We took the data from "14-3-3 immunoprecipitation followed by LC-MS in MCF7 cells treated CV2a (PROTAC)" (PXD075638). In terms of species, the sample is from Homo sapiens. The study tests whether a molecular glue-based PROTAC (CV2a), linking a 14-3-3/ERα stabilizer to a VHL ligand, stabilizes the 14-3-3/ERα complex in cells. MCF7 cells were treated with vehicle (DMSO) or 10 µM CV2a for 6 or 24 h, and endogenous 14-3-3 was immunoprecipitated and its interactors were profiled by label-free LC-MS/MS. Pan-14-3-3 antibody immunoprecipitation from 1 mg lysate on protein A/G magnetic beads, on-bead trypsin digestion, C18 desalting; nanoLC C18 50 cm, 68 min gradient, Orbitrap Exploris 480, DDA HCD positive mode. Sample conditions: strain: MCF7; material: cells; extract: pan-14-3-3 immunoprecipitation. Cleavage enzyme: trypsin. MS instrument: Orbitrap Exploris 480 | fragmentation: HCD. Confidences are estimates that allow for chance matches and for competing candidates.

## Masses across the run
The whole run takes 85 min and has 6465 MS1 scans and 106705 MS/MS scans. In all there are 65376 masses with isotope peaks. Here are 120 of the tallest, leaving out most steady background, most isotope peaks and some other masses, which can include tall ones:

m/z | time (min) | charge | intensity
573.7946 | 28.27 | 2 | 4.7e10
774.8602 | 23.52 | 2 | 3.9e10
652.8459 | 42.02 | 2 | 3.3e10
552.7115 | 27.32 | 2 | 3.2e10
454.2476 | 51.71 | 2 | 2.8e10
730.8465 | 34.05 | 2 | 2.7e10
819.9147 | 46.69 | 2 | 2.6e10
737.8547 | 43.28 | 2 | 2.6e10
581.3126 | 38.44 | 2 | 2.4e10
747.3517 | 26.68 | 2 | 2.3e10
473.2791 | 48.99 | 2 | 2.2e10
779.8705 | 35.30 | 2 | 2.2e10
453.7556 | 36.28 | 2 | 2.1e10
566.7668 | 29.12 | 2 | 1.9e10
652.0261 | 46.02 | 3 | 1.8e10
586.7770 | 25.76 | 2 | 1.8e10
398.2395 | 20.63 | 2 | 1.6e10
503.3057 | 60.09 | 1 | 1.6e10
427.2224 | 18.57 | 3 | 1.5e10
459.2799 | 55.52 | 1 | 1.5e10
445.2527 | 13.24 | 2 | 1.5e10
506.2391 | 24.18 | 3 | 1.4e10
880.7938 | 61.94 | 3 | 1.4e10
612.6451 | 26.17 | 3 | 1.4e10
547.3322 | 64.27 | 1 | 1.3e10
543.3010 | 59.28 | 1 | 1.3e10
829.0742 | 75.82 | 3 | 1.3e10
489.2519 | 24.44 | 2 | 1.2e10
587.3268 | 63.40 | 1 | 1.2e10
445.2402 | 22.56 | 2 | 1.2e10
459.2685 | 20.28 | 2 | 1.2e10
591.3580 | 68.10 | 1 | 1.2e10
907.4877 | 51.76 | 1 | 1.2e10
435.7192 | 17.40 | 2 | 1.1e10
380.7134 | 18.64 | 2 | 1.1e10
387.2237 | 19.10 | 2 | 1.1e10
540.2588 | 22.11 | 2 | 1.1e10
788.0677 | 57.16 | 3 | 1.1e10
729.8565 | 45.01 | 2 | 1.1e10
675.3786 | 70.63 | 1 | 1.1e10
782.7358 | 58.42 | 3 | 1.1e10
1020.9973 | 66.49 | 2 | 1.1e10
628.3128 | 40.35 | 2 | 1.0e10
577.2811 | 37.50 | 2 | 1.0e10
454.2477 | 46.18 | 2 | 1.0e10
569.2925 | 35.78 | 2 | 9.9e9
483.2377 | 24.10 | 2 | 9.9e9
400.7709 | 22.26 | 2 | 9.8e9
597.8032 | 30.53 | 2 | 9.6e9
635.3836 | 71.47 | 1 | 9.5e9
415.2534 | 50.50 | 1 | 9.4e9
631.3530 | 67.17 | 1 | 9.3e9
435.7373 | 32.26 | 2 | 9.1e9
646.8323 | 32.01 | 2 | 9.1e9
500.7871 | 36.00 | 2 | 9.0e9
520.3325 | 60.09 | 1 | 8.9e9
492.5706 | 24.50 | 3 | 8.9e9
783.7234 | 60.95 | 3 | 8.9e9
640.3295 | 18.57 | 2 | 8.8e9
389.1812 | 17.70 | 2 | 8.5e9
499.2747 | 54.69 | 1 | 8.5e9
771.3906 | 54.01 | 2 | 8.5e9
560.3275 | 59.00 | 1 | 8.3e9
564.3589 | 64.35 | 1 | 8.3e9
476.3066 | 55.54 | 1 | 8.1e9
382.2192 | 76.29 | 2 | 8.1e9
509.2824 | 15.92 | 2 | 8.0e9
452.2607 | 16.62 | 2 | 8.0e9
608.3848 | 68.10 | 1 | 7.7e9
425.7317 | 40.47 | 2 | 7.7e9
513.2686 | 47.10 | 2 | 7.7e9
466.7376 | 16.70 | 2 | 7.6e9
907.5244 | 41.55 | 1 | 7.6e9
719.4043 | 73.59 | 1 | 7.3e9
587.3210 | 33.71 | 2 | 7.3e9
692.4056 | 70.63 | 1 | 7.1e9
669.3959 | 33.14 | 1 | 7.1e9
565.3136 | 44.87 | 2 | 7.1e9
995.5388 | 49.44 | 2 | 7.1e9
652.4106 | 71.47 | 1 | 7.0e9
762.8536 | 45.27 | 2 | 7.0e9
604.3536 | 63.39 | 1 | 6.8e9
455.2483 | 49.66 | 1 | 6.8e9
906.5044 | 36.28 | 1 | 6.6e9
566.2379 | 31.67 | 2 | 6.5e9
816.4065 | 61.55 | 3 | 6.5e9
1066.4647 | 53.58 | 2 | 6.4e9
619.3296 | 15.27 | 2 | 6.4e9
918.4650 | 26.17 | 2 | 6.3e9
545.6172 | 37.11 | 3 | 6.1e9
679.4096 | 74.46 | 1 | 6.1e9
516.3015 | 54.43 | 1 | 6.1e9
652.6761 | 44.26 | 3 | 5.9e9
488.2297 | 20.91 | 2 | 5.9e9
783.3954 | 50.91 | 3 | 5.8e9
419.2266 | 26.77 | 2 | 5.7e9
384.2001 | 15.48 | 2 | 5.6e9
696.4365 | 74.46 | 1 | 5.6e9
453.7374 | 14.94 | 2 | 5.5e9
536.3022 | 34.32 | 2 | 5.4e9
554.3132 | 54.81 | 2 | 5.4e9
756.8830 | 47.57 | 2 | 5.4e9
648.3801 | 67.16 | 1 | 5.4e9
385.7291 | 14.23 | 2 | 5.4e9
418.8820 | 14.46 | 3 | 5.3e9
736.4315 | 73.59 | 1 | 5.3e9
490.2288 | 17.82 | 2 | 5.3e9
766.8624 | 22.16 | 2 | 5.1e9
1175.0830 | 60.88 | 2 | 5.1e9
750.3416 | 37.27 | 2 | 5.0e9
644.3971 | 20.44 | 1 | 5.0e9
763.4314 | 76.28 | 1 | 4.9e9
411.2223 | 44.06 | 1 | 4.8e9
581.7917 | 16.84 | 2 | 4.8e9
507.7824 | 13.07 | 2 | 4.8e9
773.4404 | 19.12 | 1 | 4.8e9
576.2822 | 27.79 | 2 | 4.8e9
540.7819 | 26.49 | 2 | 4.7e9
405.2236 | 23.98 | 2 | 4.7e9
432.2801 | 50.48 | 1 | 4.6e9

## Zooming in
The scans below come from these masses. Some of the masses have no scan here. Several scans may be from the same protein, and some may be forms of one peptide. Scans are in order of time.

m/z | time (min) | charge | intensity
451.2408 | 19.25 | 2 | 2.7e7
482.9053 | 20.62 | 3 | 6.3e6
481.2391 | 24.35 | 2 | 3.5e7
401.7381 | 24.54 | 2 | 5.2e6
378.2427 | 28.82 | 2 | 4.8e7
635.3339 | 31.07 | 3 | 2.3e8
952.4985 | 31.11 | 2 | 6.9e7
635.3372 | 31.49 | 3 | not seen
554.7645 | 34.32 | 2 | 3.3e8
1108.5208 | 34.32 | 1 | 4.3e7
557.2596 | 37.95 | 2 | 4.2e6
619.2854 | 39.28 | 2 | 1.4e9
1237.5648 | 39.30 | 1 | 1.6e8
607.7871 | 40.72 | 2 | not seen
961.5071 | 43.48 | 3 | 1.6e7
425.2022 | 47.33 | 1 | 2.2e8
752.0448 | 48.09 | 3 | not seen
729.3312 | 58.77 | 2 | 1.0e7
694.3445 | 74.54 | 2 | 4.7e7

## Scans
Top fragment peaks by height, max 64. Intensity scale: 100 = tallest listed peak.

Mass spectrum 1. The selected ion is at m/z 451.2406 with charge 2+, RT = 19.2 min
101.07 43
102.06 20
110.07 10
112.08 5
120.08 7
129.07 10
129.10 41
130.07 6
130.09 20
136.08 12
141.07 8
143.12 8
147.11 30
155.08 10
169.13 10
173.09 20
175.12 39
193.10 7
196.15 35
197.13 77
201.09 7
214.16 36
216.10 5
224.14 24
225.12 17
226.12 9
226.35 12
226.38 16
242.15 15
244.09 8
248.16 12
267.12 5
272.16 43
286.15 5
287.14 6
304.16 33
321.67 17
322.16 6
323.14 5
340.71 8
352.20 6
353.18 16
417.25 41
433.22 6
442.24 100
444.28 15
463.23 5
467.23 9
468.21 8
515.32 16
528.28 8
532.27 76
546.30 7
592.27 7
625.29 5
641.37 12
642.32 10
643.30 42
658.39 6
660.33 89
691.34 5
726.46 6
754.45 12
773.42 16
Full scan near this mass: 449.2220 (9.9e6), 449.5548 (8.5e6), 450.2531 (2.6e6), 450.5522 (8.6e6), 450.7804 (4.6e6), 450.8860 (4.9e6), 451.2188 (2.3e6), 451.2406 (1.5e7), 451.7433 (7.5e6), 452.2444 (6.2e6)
Candidate peptides:
1. QLQDIER	almost certain, 99%
Annotated peaks: 175.12 (y1), 304.16 (y2), 417.25 (y3), 532.27 (y4), 660.33 (y5), 773.42 (y6), 242.15 (b2), 286.15 (y2-H2O), 287.14 (y2-NH3), 642.32 (y5-H2O), 643.30 (y5-NH3), 321.67 (y5-H2O++), 322.16 (y5-NH3++), 224.14 (b2-H2O), 225.12 (b2-NH3), 352.20 (b3-H2O), 353.18 (b3-NH3), 467.23 (b4-H2O), 468.21 (b4-NH3), 101.07 (a1), 214.16 (a2), 442.24 (parent-H2O++), 216.10 (int QD-CO), 244.09 (int QD), 102.06 (immonium E)

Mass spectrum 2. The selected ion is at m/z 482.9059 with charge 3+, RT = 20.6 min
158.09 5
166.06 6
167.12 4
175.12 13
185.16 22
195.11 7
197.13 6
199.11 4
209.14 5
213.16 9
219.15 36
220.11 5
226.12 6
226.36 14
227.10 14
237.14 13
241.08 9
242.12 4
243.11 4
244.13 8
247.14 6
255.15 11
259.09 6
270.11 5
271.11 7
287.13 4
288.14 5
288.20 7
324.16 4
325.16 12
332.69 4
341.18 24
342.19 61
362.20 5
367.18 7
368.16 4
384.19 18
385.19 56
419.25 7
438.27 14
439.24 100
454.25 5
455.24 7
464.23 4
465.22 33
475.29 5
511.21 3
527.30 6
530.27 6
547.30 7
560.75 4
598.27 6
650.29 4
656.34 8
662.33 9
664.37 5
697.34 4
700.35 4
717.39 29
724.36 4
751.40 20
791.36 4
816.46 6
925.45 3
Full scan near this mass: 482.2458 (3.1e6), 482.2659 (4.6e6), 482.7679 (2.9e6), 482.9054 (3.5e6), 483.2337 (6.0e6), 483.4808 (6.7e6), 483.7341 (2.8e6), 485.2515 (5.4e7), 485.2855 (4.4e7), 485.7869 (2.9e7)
Candidate peptides:
1. LREQEEDQMLR	highly likely, 90%
Annotated peaks: 175.12 (y1), 288.20 (y2), 419.25 (y3), 547.30 (y4), 662.33 (y5), 791.36 (y6), 527.30 (b4), 656.34 (b5), 158.09 (y1-NH3), 530.27 (y4-NH3), 255.15 (b4-H2O++), 384.19 (b6-H2O++)

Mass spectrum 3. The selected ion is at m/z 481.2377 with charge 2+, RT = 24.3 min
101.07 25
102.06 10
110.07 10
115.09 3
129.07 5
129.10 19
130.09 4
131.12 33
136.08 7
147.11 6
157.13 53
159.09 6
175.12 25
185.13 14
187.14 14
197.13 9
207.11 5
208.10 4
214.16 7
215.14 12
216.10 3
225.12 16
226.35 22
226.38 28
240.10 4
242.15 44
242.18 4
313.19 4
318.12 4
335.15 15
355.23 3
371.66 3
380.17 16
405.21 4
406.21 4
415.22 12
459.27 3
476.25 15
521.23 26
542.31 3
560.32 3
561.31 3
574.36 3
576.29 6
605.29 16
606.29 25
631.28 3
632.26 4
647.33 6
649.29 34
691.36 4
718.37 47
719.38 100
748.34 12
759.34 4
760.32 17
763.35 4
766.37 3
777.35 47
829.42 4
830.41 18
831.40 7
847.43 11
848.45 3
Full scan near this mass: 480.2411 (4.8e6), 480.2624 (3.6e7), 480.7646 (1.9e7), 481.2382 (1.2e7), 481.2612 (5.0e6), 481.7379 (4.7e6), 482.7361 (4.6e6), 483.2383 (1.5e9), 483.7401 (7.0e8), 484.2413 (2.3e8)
Candidate peptides:
1. ALQQWC(cam)R	almost certain, 99%
Annotated peaks: 175.12 (y1), 335.15 (y2), 521.23 (y3), 649.29 (y4), 777.35 (y5), 185.13 (b2), 313.19 (b3), 318.12 (y2-NH3), 631.28 (y4-H2O), 632.26 (y4-NH3), 760.32 (y5-NH3), 157.13 (a2), 101.07 (immonium Q), 159.09 (immonium W)

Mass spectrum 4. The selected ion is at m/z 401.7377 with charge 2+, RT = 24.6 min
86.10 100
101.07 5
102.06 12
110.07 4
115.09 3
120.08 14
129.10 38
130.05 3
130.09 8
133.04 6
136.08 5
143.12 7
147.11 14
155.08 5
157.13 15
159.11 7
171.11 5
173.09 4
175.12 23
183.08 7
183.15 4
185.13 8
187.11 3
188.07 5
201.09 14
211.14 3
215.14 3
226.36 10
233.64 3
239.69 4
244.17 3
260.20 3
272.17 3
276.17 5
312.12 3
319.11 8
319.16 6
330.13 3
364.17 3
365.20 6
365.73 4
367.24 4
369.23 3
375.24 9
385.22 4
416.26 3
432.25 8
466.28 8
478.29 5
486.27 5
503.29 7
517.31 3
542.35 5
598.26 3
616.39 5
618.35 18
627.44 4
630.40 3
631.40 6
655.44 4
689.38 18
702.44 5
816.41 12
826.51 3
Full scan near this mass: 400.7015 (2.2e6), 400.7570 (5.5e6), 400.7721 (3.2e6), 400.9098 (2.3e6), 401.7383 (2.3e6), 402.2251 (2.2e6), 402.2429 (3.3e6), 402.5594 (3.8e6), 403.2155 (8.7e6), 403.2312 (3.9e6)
Candidate peptides:
1. IASVLGDK	almost certain, 98%
Annotated peaks: 147.11 (y1), 319.16 (y3), 432.25 (y4), 618.35 (y6), 689.38 (y7), 185.13 (b2), 129.10 (y1-H2O), 130.09 (y1-NH3), 157.13 (a2), 244.17 (a3), 86.10 (immonium L/I)
Probably co-isolated: RAHLLFPPPR/3 at m/z 401.91, with 175.12 (y1), 272.17 (y2), 365.20 (b3), 369.23 (y3), 466.28 (y4), 478.29 (b4)

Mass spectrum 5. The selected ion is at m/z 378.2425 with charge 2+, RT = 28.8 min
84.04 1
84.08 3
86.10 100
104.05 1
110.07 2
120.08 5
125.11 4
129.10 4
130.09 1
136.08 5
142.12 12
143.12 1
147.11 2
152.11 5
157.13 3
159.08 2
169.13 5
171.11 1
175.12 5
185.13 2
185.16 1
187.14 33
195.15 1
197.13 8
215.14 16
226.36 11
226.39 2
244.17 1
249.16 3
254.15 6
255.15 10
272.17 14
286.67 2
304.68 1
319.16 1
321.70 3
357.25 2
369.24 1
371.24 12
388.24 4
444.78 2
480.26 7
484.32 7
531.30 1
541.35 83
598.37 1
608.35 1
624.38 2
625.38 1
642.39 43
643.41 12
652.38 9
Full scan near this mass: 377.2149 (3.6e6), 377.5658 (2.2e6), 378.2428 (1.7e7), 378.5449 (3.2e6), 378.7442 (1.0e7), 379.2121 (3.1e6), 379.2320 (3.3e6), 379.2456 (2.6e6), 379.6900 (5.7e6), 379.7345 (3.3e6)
Candidate peptides:
1. LTGLVPR	almost certain, 99%
Annotated peaks: 175.12 (y1), 272.17 (y2), 371.24 (y3), 484.32 (y4), 541.35 (y5), 642.39 (y6), 321.70 (y6++), 215.14 (b2), 255.15 (y2-NH3), 624.38 (y6-H2O), 197.13 (b2-H2O), 254.15 (b3-H2O), 187.14 (a2), 244.17 (a3), 369.24 (parent-H2O++), 143.12 (int GL-CO), 159.08 (int TG), 171.11 (int GL), 86.10 (immonium L/I)

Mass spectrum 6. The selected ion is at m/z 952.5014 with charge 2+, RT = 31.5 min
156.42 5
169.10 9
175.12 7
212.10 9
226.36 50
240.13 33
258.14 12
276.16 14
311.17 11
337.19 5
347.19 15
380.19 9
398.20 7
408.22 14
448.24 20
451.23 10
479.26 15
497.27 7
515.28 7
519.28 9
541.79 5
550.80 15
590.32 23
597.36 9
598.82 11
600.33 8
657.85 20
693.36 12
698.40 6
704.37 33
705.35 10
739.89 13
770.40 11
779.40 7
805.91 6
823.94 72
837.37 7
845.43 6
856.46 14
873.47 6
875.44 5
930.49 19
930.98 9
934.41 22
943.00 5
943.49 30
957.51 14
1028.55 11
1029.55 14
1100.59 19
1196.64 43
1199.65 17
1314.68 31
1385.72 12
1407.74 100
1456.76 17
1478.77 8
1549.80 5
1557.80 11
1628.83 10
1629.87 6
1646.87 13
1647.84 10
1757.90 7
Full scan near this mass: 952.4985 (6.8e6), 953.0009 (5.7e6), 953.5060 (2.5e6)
Candidate peptides:
1. ASVPAAPNPAATSATSVHVR	almost certain, 99%
Annotated peaks: 175.12 (y1), 698.40 (y6), 957.51 (y9), 1028.55 (y10), 1196.64 (y12), 598.82 (y12++), 1407.74 (y14), 704.37 (y14++), 1478.77 (y15), 739.89 (y15++), 1549.80 (y16), 1646.87 (y17), 823.94 (y17++), 873.47 (y18++), 258.14 (b3), 497.27 (b6), 541.79 (y11-NH3++), 590.32 (y12-NH3++), 240.13 (b3-H2O), 337.19 (b4-H2O), 408.22 (b5-H2O), 479.26 (b6-H2O), 943.49 (parent-H2O++), 169.10 (int PA), 212.10 (int PN), 380.19 (int APNP), 451.23 (int PAAPN), 1029.55 (y10 isotope)

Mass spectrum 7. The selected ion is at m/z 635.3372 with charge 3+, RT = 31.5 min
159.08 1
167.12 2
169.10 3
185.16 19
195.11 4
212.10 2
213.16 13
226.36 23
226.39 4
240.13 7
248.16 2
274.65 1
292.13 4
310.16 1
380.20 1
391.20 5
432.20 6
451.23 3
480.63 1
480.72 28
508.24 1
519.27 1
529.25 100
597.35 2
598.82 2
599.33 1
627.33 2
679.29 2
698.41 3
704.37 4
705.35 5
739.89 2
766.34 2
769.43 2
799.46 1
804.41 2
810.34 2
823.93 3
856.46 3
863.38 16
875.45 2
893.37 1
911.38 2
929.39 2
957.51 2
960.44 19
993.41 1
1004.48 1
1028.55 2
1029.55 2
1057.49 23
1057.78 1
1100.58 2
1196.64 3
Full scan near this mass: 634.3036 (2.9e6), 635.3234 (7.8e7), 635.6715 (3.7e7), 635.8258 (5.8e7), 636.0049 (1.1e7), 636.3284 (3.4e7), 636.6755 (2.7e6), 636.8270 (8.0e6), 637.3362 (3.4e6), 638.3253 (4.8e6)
The same neutral mass as scan 6, in a different charge state and at about the same time. Shared peaks include that scan's y6, y9, y10, y12, y12++, y14++, y15++ and y17++.
Candidate peptides:
1. ASVPAAPNPAATSATSVHVR	highly likely, 90%
Annotated peaks: 597.35 (y5), 698.41 (y6), 769.43 (y7), 856.46 (y8), 957.51 (y9), 1028.55 (y10), 1196.64 (y12), 598.82 (y12++), 704.37 (y14++), 739.89 (y15++), 823.93 (y17++), 159.08 (b2), 240.13 (b3-H2O)

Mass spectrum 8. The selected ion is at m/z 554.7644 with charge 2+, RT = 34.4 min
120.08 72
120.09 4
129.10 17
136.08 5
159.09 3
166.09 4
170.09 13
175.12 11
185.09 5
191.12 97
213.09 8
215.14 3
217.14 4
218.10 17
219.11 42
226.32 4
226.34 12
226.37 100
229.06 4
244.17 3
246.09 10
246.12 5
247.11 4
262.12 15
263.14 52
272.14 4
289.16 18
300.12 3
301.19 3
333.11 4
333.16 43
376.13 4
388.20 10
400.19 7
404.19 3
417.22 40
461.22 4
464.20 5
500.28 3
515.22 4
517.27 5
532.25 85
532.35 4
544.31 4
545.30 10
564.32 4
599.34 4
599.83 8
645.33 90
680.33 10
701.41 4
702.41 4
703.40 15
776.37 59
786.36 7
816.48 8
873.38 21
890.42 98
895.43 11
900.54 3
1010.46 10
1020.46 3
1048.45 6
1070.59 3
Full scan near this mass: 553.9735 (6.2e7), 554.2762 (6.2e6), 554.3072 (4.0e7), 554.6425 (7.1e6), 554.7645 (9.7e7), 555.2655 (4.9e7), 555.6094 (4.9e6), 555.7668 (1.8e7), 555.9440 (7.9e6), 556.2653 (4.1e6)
Candidate peptides:
1. AFNMIDQNR	almost certain, 99%
Annotated peaks: 175.12 (y1), 289.16 (y2), 417.22 (y3), 532.25 (y4), 645.33 (y5), 776.37 (y6), 890.42 (y7), 219.11 (b2), 333.16 (b3), 464.20 (b4), 272.14 (y2-NH3), 400.19 (y3-NH3), 515.22 (y4-NH3), 873.38 (y7-NH3), 1020.46 (y8-NH3), 191.12 (a2), 218.10 (int NM-CO), 246.09 (int NM), 262.12 (int FN), 120.08 (immonium F)

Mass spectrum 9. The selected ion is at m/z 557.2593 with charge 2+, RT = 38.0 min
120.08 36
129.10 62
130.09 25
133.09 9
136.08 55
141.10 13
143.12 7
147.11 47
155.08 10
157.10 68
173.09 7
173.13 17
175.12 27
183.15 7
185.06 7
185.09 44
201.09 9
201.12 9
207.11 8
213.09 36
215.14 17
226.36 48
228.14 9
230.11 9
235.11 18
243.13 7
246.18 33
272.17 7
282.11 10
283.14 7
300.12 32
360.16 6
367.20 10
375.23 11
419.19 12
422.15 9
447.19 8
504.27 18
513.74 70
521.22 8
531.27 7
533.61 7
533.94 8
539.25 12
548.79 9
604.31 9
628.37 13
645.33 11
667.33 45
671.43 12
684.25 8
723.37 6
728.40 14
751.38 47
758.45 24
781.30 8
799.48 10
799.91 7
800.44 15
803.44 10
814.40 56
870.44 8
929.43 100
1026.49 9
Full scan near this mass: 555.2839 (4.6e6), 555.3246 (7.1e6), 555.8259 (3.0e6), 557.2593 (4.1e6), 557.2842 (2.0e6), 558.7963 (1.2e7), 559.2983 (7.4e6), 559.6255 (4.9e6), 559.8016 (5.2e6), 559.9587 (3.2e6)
Candidate peptides:
1. SPDFYEEVK	almost certain, 99%
Annotated peaks: 147.11 (y1), 246.18 (y2), 375.23 (y3), 504.27 (y4), 667.33 (y5), 814.40 (y6), 929.43 (y7), 1026.49 (y8), 513.74 (y8++), 185.09 (b2), 300.12 (b3), 447.19 (b4), 129.10 (y1-H2O), 130.09 (y1-NH3), 282.11 (b3-H2O), 157.10 (a2), 419.19 (a4), 213.09 (int PD), 360.16 (int PDF), 422.15 (int YEE), 120.08 (immonium F), 136.08 (immonium Y)

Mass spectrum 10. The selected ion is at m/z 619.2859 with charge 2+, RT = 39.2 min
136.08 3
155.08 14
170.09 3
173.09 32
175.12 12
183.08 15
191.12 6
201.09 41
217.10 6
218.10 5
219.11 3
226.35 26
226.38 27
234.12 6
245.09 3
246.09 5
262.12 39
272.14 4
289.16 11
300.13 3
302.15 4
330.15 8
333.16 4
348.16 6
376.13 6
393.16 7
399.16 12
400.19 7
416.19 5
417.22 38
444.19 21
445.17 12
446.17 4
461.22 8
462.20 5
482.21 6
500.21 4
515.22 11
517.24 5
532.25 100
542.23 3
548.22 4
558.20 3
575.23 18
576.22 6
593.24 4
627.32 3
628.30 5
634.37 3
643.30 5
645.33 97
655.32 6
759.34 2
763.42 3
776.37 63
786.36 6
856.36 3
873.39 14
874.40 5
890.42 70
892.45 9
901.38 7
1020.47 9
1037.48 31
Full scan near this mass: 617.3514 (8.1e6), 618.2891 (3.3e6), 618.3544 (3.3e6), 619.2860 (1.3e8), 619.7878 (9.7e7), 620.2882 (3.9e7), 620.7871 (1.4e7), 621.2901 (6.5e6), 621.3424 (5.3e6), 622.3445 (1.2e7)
Relative to scan 8, the neutral mass is about 129.04 Da heavier. Recurring here: that scan's y1, y2, y3, y4, y5, y6 and y7. Shifted by that mass: that scan's b2 to 348.16 (b3 here), b3 to 462.20 (b4 here), b4 to 593.24 (b5 here).
Candidate peptides:
1. EAFNMIDQNR	almost certain, 99%
Annotated peaks: 175.12 (y1), 289.16 (y2), 417.22 (y3), 532.25 (y4), 645.33 (y5), 776.37 (y6), 890.42 (y7), 1037.48 (y8), 201.09 (b2), 348.16 (b3), 462.20 (b4), 593.24 (b5), 272.14 (y2-NH3), 400.19 (y3-NH3), 515.22 (y4-NH3), 627.32 (y5-H2O), 628.30 (y5-NH3), 759.34 (y6-NH3), 873.39 (y7-NH3), 183.08 (b2-H2O), 330.15 (b3-H2O), 444.19 (b4-H2O), 445.17 (b4-NH3), 575.23 (b5-H2O), 173.09 (a2), 191.12 (int AF-CO), 218.10 (int NM-CO), 219.11 (int AF), 234.12 (int FN-CO), 246.09 (int NM), 262.12 (int FN), 333.16 (int AFN), 393.16 (int FNM)

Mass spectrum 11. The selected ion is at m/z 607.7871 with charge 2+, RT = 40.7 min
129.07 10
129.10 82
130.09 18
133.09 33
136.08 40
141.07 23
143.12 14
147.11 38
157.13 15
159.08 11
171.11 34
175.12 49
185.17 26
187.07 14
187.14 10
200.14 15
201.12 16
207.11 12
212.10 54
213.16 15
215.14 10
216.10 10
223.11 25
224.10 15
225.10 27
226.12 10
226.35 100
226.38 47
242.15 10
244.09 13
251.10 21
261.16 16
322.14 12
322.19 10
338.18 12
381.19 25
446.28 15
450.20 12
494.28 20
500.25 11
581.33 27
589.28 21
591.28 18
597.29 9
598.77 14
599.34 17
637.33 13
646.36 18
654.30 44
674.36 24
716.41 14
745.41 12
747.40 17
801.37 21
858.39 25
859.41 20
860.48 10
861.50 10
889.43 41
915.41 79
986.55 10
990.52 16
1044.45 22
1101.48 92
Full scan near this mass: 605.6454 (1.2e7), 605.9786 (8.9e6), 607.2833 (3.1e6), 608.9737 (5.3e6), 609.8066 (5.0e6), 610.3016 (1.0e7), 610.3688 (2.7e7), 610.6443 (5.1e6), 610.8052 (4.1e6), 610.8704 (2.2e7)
Candidate peptides:
1. IGEGGFGC(cam)VYR	almost certain, 99%
Annotated peaks: 175.12 (y1), 338.18 (y2), 597.29 (y4), 654.30 (y5), 801.37 (y6), 858.39 (y7), 915.41 (y8), 1044.45 (y9), 1101.48 (y10), 171.11 (b2), 143.12 (a2), 244.09 (int GEG), 136.08 (immonium Y)

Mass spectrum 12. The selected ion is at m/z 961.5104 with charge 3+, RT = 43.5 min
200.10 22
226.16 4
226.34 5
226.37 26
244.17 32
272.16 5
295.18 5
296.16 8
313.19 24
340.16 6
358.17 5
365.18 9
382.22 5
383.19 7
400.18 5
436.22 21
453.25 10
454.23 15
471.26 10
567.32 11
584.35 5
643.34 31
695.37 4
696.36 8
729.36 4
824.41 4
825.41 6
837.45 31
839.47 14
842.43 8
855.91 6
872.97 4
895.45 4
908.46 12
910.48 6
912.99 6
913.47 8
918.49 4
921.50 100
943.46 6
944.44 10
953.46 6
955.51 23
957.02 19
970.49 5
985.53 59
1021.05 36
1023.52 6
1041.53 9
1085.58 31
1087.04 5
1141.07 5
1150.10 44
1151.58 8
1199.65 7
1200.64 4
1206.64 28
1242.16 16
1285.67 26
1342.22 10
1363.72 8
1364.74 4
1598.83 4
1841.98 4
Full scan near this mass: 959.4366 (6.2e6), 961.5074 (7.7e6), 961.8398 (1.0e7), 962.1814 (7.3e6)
Candidate peptides: not identified

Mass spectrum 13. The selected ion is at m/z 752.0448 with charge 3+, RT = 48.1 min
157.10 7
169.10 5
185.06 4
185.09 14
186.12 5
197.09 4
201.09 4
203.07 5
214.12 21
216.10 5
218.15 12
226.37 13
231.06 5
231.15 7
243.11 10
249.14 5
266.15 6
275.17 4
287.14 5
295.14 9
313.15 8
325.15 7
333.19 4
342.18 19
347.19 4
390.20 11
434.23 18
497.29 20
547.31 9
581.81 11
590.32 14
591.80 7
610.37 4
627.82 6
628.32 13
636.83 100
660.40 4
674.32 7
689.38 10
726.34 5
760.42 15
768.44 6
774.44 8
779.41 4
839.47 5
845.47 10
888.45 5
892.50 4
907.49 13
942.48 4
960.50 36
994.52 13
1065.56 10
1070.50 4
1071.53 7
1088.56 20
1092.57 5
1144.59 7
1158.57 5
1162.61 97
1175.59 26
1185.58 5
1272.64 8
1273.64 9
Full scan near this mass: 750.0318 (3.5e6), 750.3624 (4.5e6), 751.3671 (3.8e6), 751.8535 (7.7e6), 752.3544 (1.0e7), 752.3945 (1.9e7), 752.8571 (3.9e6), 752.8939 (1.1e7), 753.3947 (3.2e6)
Candidate peptides:
1. MEPPAPLSTSSTSQASALPPAGR with an M+1 precursor	about even, 60%
Annotated peaks: 497.29 (y5), 249.14 (y5++), 610.37 (y6), 768.44 (y8), 839.47 (y9)

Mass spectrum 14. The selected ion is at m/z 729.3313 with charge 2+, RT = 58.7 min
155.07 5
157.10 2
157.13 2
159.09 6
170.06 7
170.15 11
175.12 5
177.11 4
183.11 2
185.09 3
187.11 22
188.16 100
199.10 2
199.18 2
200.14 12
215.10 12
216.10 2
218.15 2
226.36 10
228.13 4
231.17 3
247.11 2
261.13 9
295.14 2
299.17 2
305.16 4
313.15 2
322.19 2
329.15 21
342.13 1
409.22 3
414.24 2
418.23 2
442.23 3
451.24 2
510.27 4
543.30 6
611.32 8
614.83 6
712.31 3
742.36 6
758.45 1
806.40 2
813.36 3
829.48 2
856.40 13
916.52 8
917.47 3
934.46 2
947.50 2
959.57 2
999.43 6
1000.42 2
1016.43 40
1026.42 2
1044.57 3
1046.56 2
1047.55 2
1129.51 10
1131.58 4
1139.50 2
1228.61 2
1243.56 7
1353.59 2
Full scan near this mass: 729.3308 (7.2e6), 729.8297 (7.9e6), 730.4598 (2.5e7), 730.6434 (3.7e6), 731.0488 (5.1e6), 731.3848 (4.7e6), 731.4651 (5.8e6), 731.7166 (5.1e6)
Candidate peptides:
1. DVNIC(cam)NMTTSFR	almost certain, 99%
Annotated peaks: 175.12 (y1), 322.19 (y2), 409.22 (y3), 510.27 (y4), 611.32 (y5), 742.36 (y6), 856.40 (y7), 1016.43 (y8), 1129.51 (y9), 1243.56 (y10), 215.10 (b2), 329.15 (b3), 442.23 (b4), 305.16 (y2-NH3), 187.11 (a2), 414.24 (a4)

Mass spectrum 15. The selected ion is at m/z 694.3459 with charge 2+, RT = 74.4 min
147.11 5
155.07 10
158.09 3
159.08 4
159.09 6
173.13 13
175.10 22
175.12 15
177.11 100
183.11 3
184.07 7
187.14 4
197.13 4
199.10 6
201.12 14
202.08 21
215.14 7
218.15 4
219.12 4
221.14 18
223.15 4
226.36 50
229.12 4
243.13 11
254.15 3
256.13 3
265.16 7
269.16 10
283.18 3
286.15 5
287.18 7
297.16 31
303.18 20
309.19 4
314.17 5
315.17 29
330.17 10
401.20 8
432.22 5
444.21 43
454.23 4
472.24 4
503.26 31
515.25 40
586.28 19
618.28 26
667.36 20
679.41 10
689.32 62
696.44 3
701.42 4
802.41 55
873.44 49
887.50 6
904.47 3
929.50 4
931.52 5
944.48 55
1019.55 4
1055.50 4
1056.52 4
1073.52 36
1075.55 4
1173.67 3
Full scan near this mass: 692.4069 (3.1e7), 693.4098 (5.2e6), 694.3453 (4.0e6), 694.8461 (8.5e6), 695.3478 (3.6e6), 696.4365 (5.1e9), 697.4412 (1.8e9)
Candidate peptides: unassigned

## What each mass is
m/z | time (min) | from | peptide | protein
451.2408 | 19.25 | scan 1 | QLQDIER | MICALL2
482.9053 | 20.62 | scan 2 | LREQEEDQMLR | MICALL2
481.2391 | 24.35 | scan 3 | ALQQWC(cam)R | MICALL2
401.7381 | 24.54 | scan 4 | IASVLGDK | DIP2B
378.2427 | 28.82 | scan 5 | LTGLVPR | MICALL2
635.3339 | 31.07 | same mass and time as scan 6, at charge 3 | ASVPAAPNPAATSATSVHVR | MICALL2
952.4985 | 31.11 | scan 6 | ASVPAAPNPAATSATSVHVR | MICALL2
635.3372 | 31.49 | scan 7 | ASVPAAPNPAATSATSVHVR | MICALL2
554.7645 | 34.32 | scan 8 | AFNMIDQNR | MYL12A (or a close relative)
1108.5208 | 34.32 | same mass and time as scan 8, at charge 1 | AFNMIDQNR | MYL12A (or a close relative)
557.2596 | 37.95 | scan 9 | SPDFYEEVK | DOCK8
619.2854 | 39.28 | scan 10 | EAFNMIDQNR | MYL12A (or a close relative)
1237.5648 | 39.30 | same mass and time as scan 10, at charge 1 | EAFNMIDQNR | MYL12A (or a close relative)
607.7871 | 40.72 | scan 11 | IGEGGFGC(cam)VYR | IRAK1
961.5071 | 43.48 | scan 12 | unknown | -
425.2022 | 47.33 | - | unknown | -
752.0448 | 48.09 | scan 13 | MEPPAPLSTSSTSQASALPPAGR with an M+1 precursor (uncertain) | MICALL2, if the peptide is right
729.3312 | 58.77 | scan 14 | DVNIC(cam)NMTTSFR | MICALL2
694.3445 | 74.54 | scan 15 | unknown | -

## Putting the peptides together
- Scans 1, 2, 3, 5, 6, 7 and 14: 6 peptides of MICAL-like protein 2 (MICALL2, Q8IY33). These scans cover residues 6-12, 20-31, 252-258, 298-317, 743-749 and 863-873 of its 904 residues. Scan 13 may belong here too.
- Scans 8 and 10: 2 peptides of Myosin regulatory light chain 12A (MYL12A, P19105). These scans cover residues 35-44 of its 171 residues. Each could also come from a close relative.